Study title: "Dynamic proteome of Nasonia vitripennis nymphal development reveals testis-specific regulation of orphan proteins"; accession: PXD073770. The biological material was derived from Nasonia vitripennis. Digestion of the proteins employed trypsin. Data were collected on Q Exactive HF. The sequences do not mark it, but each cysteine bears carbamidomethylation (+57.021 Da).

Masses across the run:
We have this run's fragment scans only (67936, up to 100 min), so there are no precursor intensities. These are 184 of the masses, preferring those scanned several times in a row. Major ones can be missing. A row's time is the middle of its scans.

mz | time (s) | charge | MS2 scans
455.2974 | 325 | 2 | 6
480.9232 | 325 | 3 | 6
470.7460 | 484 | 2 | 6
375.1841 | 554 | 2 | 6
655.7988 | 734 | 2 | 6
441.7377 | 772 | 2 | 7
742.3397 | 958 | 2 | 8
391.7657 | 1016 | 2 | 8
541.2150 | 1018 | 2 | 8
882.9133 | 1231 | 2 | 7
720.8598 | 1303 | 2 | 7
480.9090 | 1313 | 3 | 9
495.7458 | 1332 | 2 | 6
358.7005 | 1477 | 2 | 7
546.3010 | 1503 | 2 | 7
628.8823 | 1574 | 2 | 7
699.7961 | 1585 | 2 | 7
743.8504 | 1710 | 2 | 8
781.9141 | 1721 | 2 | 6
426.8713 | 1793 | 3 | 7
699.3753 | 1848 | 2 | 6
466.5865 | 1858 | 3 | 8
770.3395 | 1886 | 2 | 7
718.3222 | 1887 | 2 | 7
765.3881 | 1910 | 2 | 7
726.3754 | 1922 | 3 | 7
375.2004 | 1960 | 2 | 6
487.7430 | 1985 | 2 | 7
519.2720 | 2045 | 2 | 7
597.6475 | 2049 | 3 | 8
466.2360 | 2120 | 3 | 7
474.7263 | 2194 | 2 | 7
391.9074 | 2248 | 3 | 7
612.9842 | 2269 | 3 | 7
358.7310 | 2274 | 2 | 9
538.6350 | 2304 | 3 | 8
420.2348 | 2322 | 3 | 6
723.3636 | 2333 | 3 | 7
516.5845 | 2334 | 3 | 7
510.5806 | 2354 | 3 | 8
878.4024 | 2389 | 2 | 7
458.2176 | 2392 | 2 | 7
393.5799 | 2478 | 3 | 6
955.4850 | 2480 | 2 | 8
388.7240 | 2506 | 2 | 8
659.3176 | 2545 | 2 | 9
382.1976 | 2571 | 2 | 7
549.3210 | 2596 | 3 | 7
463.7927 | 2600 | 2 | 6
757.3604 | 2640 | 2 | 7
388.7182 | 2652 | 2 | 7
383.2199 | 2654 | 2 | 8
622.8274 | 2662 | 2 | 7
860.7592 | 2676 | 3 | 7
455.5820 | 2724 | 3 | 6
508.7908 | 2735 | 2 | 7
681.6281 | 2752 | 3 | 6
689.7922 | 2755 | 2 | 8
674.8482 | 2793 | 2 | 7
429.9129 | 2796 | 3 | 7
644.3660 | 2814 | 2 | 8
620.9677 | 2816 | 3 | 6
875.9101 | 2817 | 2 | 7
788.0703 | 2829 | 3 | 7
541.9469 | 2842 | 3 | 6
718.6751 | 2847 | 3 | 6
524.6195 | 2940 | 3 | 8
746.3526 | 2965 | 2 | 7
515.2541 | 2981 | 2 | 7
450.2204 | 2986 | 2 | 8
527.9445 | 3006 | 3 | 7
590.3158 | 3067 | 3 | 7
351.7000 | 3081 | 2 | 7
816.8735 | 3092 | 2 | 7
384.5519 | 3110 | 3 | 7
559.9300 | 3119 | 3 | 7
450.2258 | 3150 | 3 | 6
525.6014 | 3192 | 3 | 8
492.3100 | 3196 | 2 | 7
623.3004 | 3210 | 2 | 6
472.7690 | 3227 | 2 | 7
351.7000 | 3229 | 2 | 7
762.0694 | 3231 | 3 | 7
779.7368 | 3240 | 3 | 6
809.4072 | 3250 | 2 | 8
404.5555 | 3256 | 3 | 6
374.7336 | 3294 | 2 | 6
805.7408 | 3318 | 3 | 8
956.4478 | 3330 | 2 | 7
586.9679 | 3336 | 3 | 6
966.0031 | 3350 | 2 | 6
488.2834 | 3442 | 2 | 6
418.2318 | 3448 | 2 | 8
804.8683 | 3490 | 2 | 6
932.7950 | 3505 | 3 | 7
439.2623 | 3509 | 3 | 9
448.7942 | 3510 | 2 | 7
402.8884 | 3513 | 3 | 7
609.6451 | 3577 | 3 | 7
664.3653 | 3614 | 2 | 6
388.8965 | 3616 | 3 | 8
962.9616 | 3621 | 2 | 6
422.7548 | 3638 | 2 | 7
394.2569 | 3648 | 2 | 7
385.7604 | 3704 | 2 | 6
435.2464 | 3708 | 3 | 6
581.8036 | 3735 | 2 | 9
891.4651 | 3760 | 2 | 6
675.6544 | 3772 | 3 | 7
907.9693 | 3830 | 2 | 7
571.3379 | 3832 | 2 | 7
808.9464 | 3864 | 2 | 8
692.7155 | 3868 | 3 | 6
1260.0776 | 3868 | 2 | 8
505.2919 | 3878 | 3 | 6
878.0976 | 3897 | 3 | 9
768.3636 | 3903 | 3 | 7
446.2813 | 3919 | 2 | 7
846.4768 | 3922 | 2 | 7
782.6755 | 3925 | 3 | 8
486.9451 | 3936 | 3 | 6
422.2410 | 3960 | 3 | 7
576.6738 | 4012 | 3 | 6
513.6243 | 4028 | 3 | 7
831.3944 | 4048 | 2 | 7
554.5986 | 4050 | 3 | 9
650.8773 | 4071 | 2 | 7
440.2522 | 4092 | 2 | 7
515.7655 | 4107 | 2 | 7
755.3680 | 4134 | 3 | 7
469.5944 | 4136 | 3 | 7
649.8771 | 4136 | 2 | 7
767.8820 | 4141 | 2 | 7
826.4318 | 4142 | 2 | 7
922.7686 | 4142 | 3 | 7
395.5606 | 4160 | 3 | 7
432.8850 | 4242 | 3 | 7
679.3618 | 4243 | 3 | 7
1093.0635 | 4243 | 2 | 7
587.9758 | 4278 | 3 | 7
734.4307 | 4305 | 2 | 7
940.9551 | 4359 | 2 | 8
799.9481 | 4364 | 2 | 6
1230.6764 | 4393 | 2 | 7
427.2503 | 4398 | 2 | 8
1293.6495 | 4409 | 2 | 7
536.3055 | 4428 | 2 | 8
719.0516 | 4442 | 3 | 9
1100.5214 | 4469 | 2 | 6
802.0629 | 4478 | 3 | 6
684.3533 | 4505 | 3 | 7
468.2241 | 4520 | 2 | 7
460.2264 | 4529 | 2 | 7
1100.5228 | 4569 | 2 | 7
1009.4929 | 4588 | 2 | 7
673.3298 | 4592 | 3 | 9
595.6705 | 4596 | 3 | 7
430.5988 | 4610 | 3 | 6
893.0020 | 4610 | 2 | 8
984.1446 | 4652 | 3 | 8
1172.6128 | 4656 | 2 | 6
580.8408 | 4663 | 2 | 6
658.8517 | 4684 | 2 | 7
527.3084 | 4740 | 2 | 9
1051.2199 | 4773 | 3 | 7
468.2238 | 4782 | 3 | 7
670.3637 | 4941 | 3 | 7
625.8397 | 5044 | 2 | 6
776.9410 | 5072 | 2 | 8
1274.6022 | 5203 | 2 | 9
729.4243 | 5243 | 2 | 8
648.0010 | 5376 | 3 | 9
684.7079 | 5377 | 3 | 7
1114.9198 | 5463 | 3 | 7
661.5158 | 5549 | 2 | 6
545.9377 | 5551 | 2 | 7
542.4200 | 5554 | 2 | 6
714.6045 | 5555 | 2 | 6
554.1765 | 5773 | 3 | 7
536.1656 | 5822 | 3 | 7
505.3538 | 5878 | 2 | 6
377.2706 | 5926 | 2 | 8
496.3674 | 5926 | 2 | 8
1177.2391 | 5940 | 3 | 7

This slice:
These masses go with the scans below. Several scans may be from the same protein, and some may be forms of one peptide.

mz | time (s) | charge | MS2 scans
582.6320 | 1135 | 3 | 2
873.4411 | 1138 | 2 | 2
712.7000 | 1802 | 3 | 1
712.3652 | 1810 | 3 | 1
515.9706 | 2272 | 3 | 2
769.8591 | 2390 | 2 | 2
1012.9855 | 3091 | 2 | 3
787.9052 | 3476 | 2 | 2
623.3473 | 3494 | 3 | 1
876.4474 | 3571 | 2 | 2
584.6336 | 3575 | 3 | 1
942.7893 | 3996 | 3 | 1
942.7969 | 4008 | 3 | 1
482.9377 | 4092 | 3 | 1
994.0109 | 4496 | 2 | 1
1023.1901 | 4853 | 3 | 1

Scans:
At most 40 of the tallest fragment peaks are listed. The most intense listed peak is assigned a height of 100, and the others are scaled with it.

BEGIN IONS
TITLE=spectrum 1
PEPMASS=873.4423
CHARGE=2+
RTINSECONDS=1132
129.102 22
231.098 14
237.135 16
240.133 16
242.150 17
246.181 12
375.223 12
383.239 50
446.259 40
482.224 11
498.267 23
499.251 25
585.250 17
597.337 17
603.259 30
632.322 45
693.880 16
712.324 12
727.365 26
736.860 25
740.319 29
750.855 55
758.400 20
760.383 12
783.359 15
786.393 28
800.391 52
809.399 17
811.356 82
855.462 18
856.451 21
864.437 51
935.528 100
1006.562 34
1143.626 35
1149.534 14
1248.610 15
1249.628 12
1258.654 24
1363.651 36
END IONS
Ion assignments:
- 246.18: y2
- 383.24: y3
- 498.27: y4
- 597.34: y5
- 935.53: y8
- 1006.56: y9
- 1143.63: y10
- 1258.65: y11
- 693.88: y12++
- 758.40: y13++
- 231.10: b2
- 603.26: b5
- 740.32: b6
- 811.36: b7
- 1248.61: b11
- 1363.65: b12
- 750.86: b13++
- 800.39: b14++
- 129.10: y1-H2O
- 585.25: b5-H2O
- 712.32: a6
- 783.36: a7
- 864.44: precursor-H2O++
- 237.14: int. HV
- 242.15: int. QI
Candidates, best first:
1. TEEKDHAPQIVDHVK, high

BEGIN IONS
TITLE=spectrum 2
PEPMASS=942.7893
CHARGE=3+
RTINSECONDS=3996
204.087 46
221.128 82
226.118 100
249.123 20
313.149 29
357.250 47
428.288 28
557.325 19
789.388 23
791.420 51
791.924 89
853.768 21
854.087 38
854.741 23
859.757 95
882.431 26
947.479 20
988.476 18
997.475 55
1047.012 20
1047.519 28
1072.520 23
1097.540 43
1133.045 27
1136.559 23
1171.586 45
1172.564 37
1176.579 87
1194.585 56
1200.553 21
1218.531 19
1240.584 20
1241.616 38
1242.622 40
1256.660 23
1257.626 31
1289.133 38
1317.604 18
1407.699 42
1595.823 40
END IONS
Ion assignments:
- 357.25: y3
- 428.29: y4
- 557.33: y5
- 1194.59: y10
- 1407.70: y12
- 789.39: y14++
- 882.43: y16++
- 997.48: y18++
- 1047.01: y19++
- 1097.54: y20++
- 1133.05: y21++
- 1176.58: y22++
- 1240.58: y23++
- 1289.13: y24++
- 859.76: y24+++
- 249.12: b2
- 988.48: y18-H2O++
- 221.13: a2
- 226.12: int. PQ
- 313.15: int. PQS
- 1047.52: y19++ 13C
Candidates, best first:
1. TFPQSATVTEGEAVNVSCKFDEAPLK picked at isotope +1, fairly high

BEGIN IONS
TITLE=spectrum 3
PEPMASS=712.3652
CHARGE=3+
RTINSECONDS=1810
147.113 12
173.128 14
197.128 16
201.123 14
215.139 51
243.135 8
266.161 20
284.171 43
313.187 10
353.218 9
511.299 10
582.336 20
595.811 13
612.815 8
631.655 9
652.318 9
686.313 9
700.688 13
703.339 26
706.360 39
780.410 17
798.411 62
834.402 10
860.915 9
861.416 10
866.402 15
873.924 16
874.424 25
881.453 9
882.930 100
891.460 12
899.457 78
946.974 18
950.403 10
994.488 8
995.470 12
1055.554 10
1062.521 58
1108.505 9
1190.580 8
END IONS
Ion assignments:
- 147.11: y1
- 284.17: y2
- 511.30: y4
- 582.34: y5
- 798.41: y7
- 899.46: y8
- 1062.52: y9
- 1190.58: y10
- 834.40: y14++
- 882.93: y15++
- 946.97: y16++
- 631.66: y16+++
- 243.14: b2
- 266.16: y2-H2O
- 881.45: y8-H2O
- 873.92: y15-H2O++
- 874.42: y15-NH3++
- 353.22: b3-H2O
- 1055.55: b9-H2O
- 860.92: b15-H2O++
- 215.14: a2
- 706.36: precursor-H2O+++
- 313.19: int. KPS
- 703.34: int. PSKDFQ
- 861.42: b15-H2O++ 13C
Candidates, best first:
1. EIKPSKDFQYTSEANIHK, high

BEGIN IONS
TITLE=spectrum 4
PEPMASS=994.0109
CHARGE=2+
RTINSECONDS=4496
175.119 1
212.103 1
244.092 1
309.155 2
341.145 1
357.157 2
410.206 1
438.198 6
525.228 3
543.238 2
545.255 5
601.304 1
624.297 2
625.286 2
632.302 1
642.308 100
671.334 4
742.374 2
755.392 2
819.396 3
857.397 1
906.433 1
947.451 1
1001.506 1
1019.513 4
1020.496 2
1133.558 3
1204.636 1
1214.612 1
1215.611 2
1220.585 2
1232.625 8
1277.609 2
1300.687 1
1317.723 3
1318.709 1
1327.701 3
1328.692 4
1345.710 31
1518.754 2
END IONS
Ion assignments:
- 545.26: y5
- 642.31: y6
- 755.39: y7
- 819.40: b8
- 906.43: b9
- 1019.51: b10
- 1133.56: b11
- 1232.63: b12
- 1345.71: b13
- 624.30: y6-H2O
- 625.29: y6-NH3
- 1001.51: b10-H2O
- 1214.61: b12-H2O
- 1327.70: b13-H2O
- 1328.69: b13-NH3
- 1204.64: a12
- 212.10: int. PN
- 244.09: int. NE
- 309.16: int. PPN
- 341.15: int. PNE
- 438.20: int. PPNE
- 525.23: int. PPNES
- 1215.61: b12-H2O 13C
Candidates, best first:
1. KGETNAAFSINVIPPNESV, fairly high
Probable co-eluting peptide: CPVIAAVGPVENLTDYNR, 2+, precursor 994.50. Ions: y1 175.12, b3 357.16, y10 1220.59, y11 1277.61, y14 1518.75

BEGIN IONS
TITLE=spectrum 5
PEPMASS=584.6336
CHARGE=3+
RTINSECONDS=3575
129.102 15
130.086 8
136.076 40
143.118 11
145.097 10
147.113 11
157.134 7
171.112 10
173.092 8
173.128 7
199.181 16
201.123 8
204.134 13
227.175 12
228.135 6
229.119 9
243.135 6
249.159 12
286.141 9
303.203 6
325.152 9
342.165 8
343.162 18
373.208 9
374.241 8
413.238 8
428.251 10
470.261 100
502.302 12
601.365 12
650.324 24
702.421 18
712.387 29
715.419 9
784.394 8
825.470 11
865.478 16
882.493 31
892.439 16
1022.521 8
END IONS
Ion assignments:
- 147.11: y1
- 204.13: y2
- 303.20: y3
- 374.24: y4
- 502.30: y5
- 601.37: y6
- 702.42: y7
- 865.48: y8
- 173.09: b2
- 129.10: y1-H2O
- 130.09: y1-NH3
- 145.10: a2
- 228.14: int. AVG
- 286.14: int. DIG
- 136.08: Y immonium
Candidates, best first:
1. ATTAEDIGQYTVQAVGK, high

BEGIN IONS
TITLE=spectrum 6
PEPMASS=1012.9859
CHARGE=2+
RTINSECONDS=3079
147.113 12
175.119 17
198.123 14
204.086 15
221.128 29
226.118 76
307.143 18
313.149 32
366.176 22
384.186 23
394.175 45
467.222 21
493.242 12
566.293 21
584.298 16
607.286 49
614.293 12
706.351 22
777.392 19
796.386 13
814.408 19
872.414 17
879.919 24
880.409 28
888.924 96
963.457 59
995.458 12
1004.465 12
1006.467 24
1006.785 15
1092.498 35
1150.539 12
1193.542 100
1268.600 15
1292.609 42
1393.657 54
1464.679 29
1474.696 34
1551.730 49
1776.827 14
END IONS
Ion assignments:
- 147.11: y1
- 307.14: y2
- 394.18: y3
- 493.24: y4
- 607.29: y5
- 706.35: y6
- 777.39: y7
- 963.46: y9
- 1092.50: y10
- 1193.54: y11
- 1292.61: y12
- 1393.66: y13
- 1464.68: y14
- 1551.73: y15
- 1776.83: y17
- 888.92: y17++
- 879.92: y17-H2O++
- 880.41: y17-NH3++
- 614.29: b6-H2O
- 814.41: b8-H2O
- 221.13: a2
- 1004.47: precursor-NH3++
- 198.12: int. PQ-CO
- 226.12: int. PQ
- 313.15: int. PQS
- 384.19: int. PQSA
Candidates, best first:
1. TFPQSATVTEGEAVNVSCK, high

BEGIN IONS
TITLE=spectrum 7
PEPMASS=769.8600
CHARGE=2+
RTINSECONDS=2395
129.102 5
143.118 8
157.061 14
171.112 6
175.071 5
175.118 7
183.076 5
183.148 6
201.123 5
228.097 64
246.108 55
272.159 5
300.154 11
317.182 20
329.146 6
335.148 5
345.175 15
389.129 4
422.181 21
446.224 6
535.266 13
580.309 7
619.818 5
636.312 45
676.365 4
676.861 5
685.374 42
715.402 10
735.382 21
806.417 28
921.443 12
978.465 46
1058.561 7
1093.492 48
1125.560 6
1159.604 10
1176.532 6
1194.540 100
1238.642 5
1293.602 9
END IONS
Ion assignments:
- 175.12: y1
- 335.15: y2
- 422.18: y3
- 535.27: y4
- 636.31: y5
- 735.38: y6
- 806.42: y7
- 921.44: y8
- 978.47: y9
- 1093.49: y10
- 1194.54: y11
- 1293.60: y12
- 175.07: b2
- 246.11: b3
- 345.18: b4
- 446.22: b5
- 1176.53: y11-H2O
- 157.06: b2-H2O
- 228.10: b3-H2O
- 317.18: a4
- 143.12: int. AV-CO
- 171.11: int. AV
- 201.12: int. VT
- 272.16: int. AVT
- 389.13: int. TDGD
Candidates, best first:
1. SSAVTDGDAVTLSCR, high

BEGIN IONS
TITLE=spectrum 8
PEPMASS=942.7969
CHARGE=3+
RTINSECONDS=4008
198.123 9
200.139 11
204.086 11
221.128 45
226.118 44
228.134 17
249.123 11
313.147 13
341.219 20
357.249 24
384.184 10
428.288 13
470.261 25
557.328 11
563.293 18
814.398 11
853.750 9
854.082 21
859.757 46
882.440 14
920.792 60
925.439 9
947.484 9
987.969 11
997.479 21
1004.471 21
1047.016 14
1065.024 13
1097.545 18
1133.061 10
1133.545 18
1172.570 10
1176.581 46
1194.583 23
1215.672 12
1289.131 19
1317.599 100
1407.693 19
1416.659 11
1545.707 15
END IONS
Ion assignments:
- 357.25: y3
- 428.29: y4
- 557.33: y5
- 1194.58: y10
- 1407.69: y12
- 882.44: y16++
- 997.48: y18++
- 1047.02: y19++
- 1097.55: y20++
- 1133.06: y21++
- 1176.58: y22++
- 1289.13: y24++
- 859.76: y24+++
- 249.12: b2
- 221.13: a2
Candidates, best first:
1. TFPQSATVTEGEAVNVSCKFDEAPLK picked at isotope +1, fairly high

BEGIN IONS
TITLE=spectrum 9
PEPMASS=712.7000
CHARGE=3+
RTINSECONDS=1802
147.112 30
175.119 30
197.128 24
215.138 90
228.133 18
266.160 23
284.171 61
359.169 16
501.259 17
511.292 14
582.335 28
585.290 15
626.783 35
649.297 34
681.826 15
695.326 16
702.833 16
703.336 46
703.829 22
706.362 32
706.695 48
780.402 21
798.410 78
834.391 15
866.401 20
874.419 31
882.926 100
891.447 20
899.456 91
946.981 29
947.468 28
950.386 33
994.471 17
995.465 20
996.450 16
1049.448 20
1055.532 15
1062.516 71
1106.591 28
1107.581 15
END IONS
Ion assignments:
- 147.11: y1
- 284.17: y2
- 511.29: y4
- 582.34: y5
- 798.41: y7
- 899.46: y8
- 1062.52: y9
- 834.39: y14++
- 882.93: y15++
- 946.98: y16++
- 266.16: y2-H2O
- 780.40: y7-H2O
- 874.42: y15-NH3++
- 1055.53: b9-H2O
- 215.14: a2
- 706.36: precursor-H2O+++
- 706.70: precursor-NH3+++
- 228.13: int. NI
- 703.34: int. PSKDFQ
Candidates, best first:
1. EIKPSKDFQYTSEANIHK picked at isotope +1, high

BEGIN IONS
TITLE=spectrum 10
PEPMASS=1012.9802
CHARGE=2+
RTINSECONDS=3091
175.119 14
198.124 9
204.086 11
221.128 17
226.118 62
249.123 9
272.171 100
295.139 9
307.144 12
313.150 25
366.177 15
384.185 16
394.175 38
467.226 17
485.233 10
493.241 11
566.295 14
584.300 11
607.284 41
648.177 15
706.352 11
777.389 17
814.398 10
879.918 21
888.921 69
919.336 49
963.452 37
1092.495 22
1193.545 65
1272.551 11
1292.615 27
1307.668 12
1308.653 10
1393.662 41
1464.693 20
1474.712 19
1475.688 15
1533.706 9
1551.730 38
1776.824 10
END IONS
Same precursor as scan 6 and at about the same time. Shared peaks include that scan's y10, y11, y12, y13, y14, y15, y17 and y17++.
Ion assignments:
- 307.14: y2
- 394.18: y3
- 493.24: y4
- 607.28: y5
- 706.35: y6
- 777.39: y7
- 963.45: y9
- 1092.50: y10
- 1193.55: y11
- 1292.62: y12
- 1393.66: y13
- 1464.69: y14
- 1551.73: y15
- 1776.82: y17
- 888.92: y17++
- 249.12: b2
- 1533.71: y15-H2O
- 879.92: y17-H2O++
- 814.40: b8-H2O
- 221.13: a2
- 198.12: int. PQ-CO
- 226.12: int. PQ
- 295.14: int. PQS-H2O
- 313.15: int. PQS
- 384.19: int. PQSA
- 485.23: int. PQSAT
- 584.30: int. PQSATV
Candidates, best first:
1. TFPQSATVTEGEAVNVSCK, high

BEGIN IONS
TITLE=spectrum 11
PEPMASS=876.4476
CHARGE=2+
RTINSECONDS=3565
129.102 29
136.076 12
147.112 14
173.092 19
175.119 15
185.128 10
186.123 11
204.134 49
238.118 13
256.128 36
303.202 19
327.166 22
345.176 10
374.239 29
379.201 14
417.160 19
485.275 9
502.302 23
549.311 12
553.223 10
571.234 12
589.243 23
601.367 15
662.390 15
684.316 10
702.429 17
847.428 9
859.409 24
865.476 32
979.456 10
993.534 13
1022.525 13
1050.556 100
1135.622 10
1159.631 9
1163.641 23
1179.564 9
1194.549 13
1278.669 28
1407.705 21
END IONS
Same neutral mass as scan 5, at another charge and at about the same time. The peaks in common include scan 5's b2, y1, y2, y3, y4, y5, y6 and y8.
Ion assignments:
- 147.11: y1
- 204.13: y2
- 303.20: y3
- 374.24: y4
- 502.30: y5
- 601.37: y6
- 865.48: y8
- 993.53: y9
- 1050.56: y10
- 1163.64: y11
- 1278.67: y12
- 1407.71: y13
- 173.09: b2
- 345.18: b4
- 589.24: b6
- 129.10: y1-H2O
- 186.12: y2-H2O
- 485.28: y5-NH3
- 256.13: b3-H2O
- 327.17: b4-H2O
- 571.23: b6-H2O
- 684.32: b7-H2O
- 417.16: int. TAED
- 136.08: Y immonium
Candidates, best first:
1. ATTAEDIGQYTVQAVGK, high

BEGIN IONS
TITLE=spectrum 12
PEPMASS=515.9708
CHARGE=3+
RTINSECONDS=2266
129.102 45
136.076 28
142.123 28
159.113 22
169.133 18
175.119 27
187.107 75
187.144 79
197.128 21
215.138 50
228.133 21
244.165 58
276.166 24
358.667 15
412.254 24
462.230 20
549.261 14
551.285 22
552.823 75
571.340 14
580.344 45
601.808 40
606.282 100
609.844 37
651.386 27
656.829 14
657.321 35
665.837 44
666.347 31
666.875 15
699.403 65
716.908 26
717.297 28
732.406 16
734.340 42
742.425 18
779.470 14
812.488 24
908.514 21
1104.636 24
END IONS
Ion assignments:
- 244.17: y2
- 412.25: y4
- 580.34: y6
- 651.39: y7
- 779.47: y8
- 908.51: y9
- 1104.64: y11
- 552.82: y11++
- 609.84: y12++
- 716.91: y14++
- 215.14: b2
- 129.10: y1-H2O
- 197.13: b2-H2O
- 187.14: a2
Candidates, best first:
1. LTINPVEKAPAPAPK, high
Probable co-eluting peptide: KSELLAGIQGSGETR, 3+, precursor 515.95. Ions: y1 175.12, y2 276.17, y4 462.23, y5 549.26, b5 571.34, y6 606.28, b7 699.40, y7 734.34, b8 812.49

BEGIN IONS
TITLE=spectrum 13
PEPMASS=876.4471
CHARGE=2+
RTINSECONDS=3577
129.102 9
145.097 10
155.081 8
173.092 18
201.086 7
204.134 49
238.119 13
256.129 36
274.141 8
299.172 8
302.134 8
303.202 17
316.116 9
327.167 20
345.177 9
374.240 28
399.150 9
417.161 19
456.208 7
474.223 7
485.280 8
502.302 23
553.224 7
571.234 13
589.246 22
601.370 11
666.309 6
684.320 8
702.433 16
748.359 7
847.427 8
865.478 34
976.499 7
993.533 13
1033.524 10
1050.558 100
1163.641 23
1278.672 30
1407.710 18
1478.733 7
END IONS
The same neutral mass as scan 5, at another charge and at about the same time. The peaks in common include that scan's b2, y2, y3, y4, y5, y6 and y8.
Ion assignments:
- 204.13: y2
- 303.20: y3
- 374.24: y4
- 502.30: y5
- 601.37: y6
- 865.48: y8
- 993.53: y9
- 1050.56: y10
- 1163.64: y11
- 1278.67: y12
- 1407.71: y13
- 173.09: b2
- 274.14: b3
- 345.18: b4
- 474.22: b5
- 589.25: b6
- 129.10: y1-H2O
- 1033.52: y10-NH3
- 155.08: b2-H2O
- 256.13: b3-H2O
- 327.17: b4-H2O
- 456.21: b5-H2O
- 571.23: b6-H2O
- 684.32: b7-H2O
- 145.10: a2
- 201.09: int. AE
- 299.17: int. IGQ
- 302.13: int. TAE
- 316.12: int. AED
- 417.16: int. TAED
Candidates, best first:
1. ATTAEDIGQYTVQAVGK, high

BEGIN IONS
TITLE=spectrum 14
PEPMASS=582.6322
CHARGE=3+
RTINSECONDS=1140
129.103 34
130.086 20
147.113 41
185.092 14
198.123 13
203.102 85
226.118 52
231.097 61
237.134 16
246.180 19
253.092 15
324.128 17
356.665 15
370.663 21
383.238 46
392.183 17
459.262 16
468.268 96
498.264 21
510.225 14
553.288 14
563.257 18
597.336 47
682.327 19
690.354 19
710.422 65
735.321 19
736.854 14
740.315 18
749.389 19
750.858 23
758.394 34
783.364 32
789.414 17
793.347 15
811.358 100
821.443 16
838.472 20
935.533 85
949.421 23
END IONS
Same neutral mass as scan 1, at another charge and at about the same time. Recurring here: that scan's b7, b13++, y2, y3, y4, y5, y8 and y13++.
Ion assignments:
- 147.11: y1
- 246.18: y2
- 383.24: y3
- 498.26: y4
- 597.34: y5
- 710.42: y6
- 838.47: y7
- 935.53: y8
- 468.27: y8++
- 758.39: y13++
- 231.10: b2
- 740.32: b6
- 370.66: b6++
- 811.36: b7
- 682.33: b12++
- 750.86: b13++
- 129.10: y1-H2O
- 130.09: y1-NH3
- 821.44: y7-NH3
- 459.26: y8-H2O++
- 749.39: y13-H2O++
- 793.35: b7-H2O
- 510.23: b9-NH3++
- 203.10: a2
- 783.36: a7
- 198.12: int. PQ-CO
- 226.12: int. PQ
- 237.13: int. HV
- 253.09: int. DH
- 324.13: int. DHA
- 690.35: int. PQIVDH
Candidates, best first:
1. TEEKDHAPQIVDHVK, high

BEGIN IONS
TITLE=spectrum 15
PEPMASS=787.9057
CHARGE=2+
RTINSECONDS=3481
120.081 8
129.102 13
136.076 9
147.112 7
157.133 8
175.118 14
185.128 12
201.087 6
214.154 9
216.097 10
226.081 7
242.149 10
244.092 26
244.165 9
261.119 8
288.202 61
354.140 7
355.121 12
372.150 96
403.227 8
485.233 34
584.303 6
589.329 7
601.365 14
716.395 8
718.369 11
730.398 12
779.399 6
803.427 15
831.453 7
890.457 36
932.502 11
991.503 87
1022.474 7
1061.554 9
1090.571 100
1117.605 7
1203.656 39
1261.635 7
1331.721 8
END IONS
Ion assignments:
- 175.12: y1
- 288.20: y2
- 403.23: y3
- 601.37: y5
- 716.40: y6
- 803.43: y7
- 890.46: y8
- 991.50: y9
- 1090.57: y10
- 1203.66: y11
- 1331.72: y12
- 244.09: b2
- 372.15: b3
- 485.23: b4
- 584.30: b5
- 226.08: b2-H2O
- 354.14: b3-H2O
- 355.12: b3-NH3
- 216.10: a2
- 214.15: int. QI-CO
- 242.15: int. QI
Candidates, best first:
1. NEQIVTSSDVVDLR, high

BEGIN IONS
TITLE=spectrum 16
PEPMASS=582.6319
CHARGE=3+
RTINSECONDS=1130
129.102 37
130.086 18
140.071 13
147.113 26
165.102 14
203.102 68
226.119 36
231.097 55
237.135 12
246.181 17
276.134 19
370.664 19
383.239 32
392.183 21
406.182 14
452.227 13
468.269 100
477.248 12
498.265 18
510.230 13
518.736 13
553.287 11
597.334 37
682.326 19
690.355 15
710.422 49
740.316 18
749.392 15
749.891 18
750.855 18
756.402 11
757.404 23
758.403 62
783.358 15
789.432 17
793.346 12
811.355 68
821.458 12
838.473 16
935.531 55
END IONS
Same precursor as scan 14 and at about the same time. Recurring here: that scan's y3, y4, y5, y6, y7, y8, y8++ and y13++.
Ion assignments:
- 147.11: y1
- 246.18: y2
- 383.24: y3
- 498.27: y4
- 597.33: y5
- 710.42: y6
- 838.47: y7
- 935.53: y8
- 468.27: y8++
- 758.40: y13++
- 231.10: b2
- 740.32: b6
- 370.66: b6++
- 811.36: b7
- 406.18: b7++
- 518.74: b9++
- 682.33: b12++
- 750.86: b13++
- 129.10: y1-H2O
- 130.09: y1-NH3
- 749.39: y13-H2O++
- 749.89: y13-NH3++
- 793.35: b7-H2O
- 203.10: a2
- 783.36: a7
- 226.12: int. PQ
- 237.14: int. HV
- 452.23: int. KDHA
- 510.23: int. EKDH
- 690.36: int. PQIVDH
Candidates, best first:
1. TEEKDHAPQIVDHVK, high

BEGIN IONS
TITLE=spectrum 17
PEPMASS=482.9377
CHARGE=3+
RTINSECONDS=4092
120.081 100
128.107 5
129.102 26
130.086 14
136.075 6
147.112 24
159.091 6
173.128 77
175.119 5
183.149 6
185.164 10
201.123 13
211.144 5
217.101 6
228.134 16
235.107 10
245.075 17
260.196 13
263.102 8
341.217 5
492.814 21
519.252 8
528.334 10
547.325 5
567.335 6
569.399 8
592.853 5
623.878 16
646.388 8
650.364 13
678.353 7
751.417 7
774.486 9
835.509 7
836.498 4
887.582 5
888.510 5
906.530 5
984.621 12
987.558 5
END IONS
Ion assignments:
- 147.11: y1
- 260.20: y2
- 547.33: y4
- 646.39: y5
- 774.49: y6
- 984.62: y8
- 492.81: y8++
- 528.33: y9++
- 592.85: y10++
- 650.36: y11++
- 263.10: b2
- 129.10: y1-H2O
- 130.09: y1-NH3
- 235.11: a2
- 173.13: int. VT-CO
- 183.15: int. PL-CO
- 201.12: int. VT
- 211.14: int. PL
- 245.08: int. DE
- 120.08: F immonium
- 159.09: W immonium
Candidates, best first:
1. FDEAPLKVTWLK, high

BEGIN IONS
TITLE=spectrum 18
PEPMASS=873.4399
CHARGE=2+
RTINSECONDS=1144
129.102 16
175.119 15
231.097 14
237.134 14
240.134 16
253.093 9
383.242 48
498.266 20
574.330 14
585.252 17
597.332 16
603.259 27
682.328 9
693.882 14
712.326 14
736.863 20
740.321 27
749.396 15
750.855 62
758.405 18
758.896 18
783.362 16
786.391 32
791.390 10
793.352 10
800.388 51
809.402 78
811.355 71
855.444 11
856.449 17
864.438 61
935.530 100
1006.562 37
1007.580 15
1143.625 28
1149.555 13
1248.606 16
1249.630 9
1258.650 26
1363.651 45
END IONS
The same precursor as scan 1 and at about the same time. Recurring here: scan 1's y4, y5, y8, y9, y10, y11, y12++ and y13++.
Ion assignments:
- 383.24: y3
- 498.27: y4
- 597.33: y5
- 935.53: y8
- 1006.56: y9
- 1143.63: y10
- 1258.65: y11
- 693.88: y12++
- 758.41: y13++
- 231.10: b2
- 603.26: b5
- 740.32: b6
- 811.36: b7
- 1149.56: b10
- 1248.61: b11
- 1363.65: b12
- 682.33: b12++
- 750.86: b13++
- 800.39: b14++
- 129.10: y1-H2O
- 749.40: y13-H2O++
- 585.25: b5-H2O
- 793.35: b7-H2O
- 791.39: b14-H2O++
- 712.33: a6
- 783.36: a7
- 864.44: precursor-H2O++
- 237.13: int. HV
- 253.09: int. DH
Candidates, best first:
1. TEEKDHAPQIVDHVK, fairly high

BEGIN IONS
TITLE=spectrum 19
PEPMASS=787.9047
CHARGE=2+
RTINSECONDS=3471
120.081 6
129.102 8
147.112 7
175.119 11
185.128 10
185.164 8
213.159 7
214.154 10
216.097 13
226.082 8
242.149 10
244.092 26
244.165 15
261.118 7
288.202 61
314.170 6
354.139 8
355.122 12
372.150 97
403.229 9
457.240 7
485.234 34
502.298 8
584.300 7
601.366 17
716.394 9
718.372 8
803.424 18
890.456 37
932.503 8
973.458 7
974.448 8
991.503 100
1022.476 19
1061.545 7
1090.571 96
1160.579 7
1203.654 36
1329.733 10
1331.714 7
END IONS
Same precursor as scan 15 and at about the same time. Shared peaks include that scan's y5, y6, y7, y8, y9, y10, y11 and y12.
Ion assignments:
- 175.12: y1
- 288.20: y2
- 403.23: y3
- 502.30: y4
- 601.37: y5
- 716.39: y6
- 803.42: y7
- 890.46: y8
- 991.50: y9
- 1090.57: y10
- 1203.65: y11
- 1331.71: y12
- 244.09: b2
- 372.15: b3
- 485.23: b4
- 584.30: b5
- 974.45: b9
- 226.08: b2-H2O
- 354.14: b3-H2O
- 355.12: b3-NH3
- 216.10: a2
- 457.24: a4
- 185.16: int. IV-CO
- 213.16: int. IV
- 214.15: int. QI-CO
- 242.15: int. QI
- 314.17: int. DVV
Candidates, best first:
1. NEQIVTSSDVVDLR, high

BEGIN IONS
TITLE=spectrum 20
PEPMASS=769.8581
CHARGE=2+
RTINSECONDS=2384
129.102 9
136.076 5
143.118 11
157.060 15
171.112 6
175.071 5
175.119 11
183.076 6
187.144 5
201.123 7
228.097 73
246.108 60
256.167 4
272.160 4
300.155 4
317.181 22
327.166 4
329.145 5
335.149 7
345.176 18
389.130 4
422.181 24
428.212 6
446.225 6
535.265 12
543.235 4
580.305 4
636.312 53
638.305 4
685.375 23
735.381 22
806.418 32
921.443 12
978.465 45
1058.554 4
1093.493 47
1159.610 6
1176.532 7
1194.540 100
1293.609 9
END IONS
Same precursor as scan 7 and at about the same time. Recurring here: that scan's y5, y6, y7, y8, y9, y10, y11 and y12.
Ion assignments:
- 175.12: y1
- 335.15: y2
- 422.18: y3
- 535.27: y4
- 636.31: y5
- 735.38: y6
- 806.42: y7
- 921.44: y8
- 978.47: y9
- 1093.49: y10
- 1194.54: y11
- 1293.61: y12
- 175.07: b2
- 246.11: b3
- 345.18: b4
- 446.23: b5
- 1176.53: y11-H2O
- 638.31: y12-H2O++
- 157.06: b2-H2O
- 228.10: b3-H2O
- 327.17: b4-H2O
- 428.21: b5-H2O
- 543.24: b6-H2O
- 317.18: a4
- 143.12: int. AV-CO
- 171.11: int. AV
- 201.12: int. VT
- 272.16: int. AVT
- 389.13: int. TDGD
Candidates, best first:
1. SSAVTDGDAVTLSCR, high

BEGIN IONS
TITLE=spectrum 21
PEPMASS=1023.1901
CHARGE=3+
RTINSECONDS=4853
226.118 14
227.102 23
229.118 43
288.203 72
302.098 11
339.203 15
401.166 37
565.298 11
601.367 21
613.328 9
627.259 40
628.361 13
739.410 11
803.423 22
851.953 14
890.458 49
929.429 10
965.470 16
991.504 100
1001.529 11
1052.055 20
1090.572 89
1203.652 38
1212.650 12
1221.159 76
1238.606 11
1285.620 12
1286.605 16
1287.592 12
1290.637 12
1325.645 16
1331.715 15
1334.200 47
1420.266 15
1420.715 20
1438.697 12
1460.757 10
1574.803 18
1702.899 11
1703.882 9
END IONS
Relative to scan 15, the neutral mass is about 1492.75 Da heavier. Recurring here: that scan's y2, y5, y7, y8, y9, y10, y11 and y12.
Ion assignments:
- 288.20: y2
- 601.37: y5
- 803.42: y7
- 890.46: y8
- 991.50: y9
- 1090.57: y10
- 1203.65: y11
- 1331.72: y12
- 1460.76: y13
- 1574.80: y14
- 1702.90: y15
- 851.95: y15++
- 1001.53: y17++
- 1052.06: y18++
- 1221.16: y21++
- 1334.20: y23++
- 229.12: b2
- 401.17: b4
- 627.26: b6
- 1212.65: y21-NH3++
- 1438.70: b26-NH3++
- 226.12: int. PQ
- 227.10: int. PE
- 302.10: int. EGD
- 339.20: int. PQI
- 565.30: int. PEPQI
- 739.41: int. PQITWL
Candidates, best first:
1. VEGDPEPQITWLKNEQIVTSSDVVDLR, high

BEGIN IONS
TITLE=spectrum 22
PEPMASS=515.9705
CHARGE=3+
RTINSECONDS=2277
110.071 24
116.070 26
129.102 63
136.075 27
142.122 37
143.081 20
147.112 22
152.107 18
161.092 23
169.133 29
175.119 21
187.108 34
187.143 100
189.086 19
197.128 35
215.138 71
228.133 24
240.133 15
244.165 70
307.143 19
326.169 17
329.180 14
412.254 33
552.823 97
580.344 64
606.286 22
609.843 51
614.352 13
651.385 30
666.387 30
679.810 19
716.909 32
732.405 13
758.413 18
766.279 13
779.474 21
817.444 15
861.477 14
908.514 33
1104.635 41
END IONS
The same precursor as scan 12 and at about the same time. Shared peaks include scan 12's y6, y7, y8, y9, y11, y11++, y12++ and y14++.
Ion assignments:
- 147.11: y1
- 244.17: y2
- 412.25: y4
- 580.34: y6
- 651.39: y7
- 779.47: y8
- 908.51: y9
- 1104.64: y11
- 552.82: y11++
- 609.84: y12++
- 666.39: y13++
- 716.91: y14++
- 215.14: b2
- 129.10: y1-H2O
- 197.13: b2-H2O
- 187.14: a2
- 228.13: int. IN
- 240.13: int. APA
- 326.17: int. PVE
- 329.18: int. TIN
Candidates, best first:
1. LTINPVEKAPAPAPK, high

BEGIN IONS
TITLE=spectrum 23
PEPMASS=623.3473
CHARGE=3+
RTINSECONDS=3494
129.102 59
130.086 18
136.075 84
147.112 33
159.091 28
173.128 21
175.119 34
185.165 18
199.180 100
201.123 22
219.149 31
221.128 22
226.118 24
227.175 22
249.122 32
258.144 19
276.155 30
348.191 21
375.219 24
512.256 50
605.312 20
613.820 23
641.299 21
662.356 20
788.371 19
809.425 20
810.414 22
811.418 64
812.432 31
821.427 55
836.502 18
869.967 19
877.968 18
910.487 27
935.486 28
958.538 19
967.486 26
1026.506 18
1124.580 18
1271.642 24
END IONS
Ion assignments:
- 147.11: y1
- 512.26: y4
- 811.42: y6
- 910.49: y7
- 1124.58: y9
- 1271.64: y10
- 821.43: y14++
- 877.97: y15++
- 227.18: b2
- 958.54: b9
- 129.10: y1-H2O
- 130.09: y1-NH3
- 199.18: a2
- 159.09: W immonium
Candidates, best first:
1. IIGANKFDVVWLHNNK, fairly high

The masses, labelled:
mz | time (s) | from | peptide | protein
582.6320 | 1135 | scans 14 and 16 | TEEKDHAPQIVDHVK | non-specific serine/threonine protein kinase (A0A7M7T6N7)
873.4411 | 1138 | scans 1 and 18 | TEEKDHAPQIVDHVK | non-specific serine/threonine protein kinase (A0A7M7T6N7)
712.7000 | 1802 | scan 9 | EIKPSKDFQYTSEANIHK picked at isotope +1 | non-specific serine/threonine protein kinase (A0A7M7T6N7)
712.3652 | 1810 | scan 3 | EIKPSKDFQYTSEANIHK | non-specific serine/threonine protein kinase (A0A7M7T6N7)
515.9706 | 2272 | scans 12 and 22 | LTINPVEKAPAPAPK | non-specific serine/threonine protein kinase (A0A7M7T6N7)
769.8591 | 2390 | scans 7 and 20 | SSAVTDGDAVTLSCR | non-specific serine/threonine protein kinase (A0A7M7T6N7)
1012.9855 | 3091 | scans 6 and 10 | TFPQSATVTEGEAVNVSCK | non-specific serine/threonine protein kinase (A0A7M7T6N7)
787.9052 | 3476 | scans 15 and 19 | NEQIVTSSDVVDLR | non-specific serine/threonine protein kinase (A0A7M7T6N7)
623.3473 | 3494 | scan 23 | IIGANKFDVVWLHNNK | non-specific serine/threonine protein kinase (A0A7M7T6N7)
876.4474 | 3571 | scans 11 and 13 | ATTAEDIGQYTVQAVGK | non-specific serine/threonine protein kinase (A0A7M7T6N7)
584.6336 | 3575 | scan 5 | ATTAEDIGQYTVQAVGK | non-specific serine/threonine protein kinase (A0A7M7T6N7)
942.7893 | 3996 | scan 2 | TFPQSATVTEGEAVNVSCKFDEAPLK picked at isotope +1 | non-specific serine/threonine protein kinase (A0A7M7T6N7)
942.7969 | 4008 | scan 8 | TFPQSATVTEGEAVNVSCKFDEAPLK picked at isotope +1 | non-specific serine/threonine protein kinase (A0A7M7T6N7)
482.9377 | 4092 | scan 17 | FDEAPLKVTWLK | non-specific serine/threonine protein kinase (A0A7M7T6N7)
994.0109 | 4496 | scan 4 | KGETNAAFSINVIPPNESV | non-specific serine/threonine protein kinase (A0A7M7T6N7)
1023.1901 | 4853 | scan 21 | VEGDPEPQITWLKNEQIVTSSDVVDLR | non-specific serine/threonine protein kinase (A0A7M7T6N7)

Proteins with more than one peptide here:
- Scans 1, 2, 3, 4, 5, 6, 7, 8, 9, 10, 11, 12, 13, 14, 15, 16, 17, 18, 19, 20, 21, 22 and 23: 12 peptides of non-specific serine/threonine protein kinase (A0A7M7T6N7). These scans cover residues 9171-9197, 9235-9313, 9360-9390 and 9418-9453 of its 9453 residues.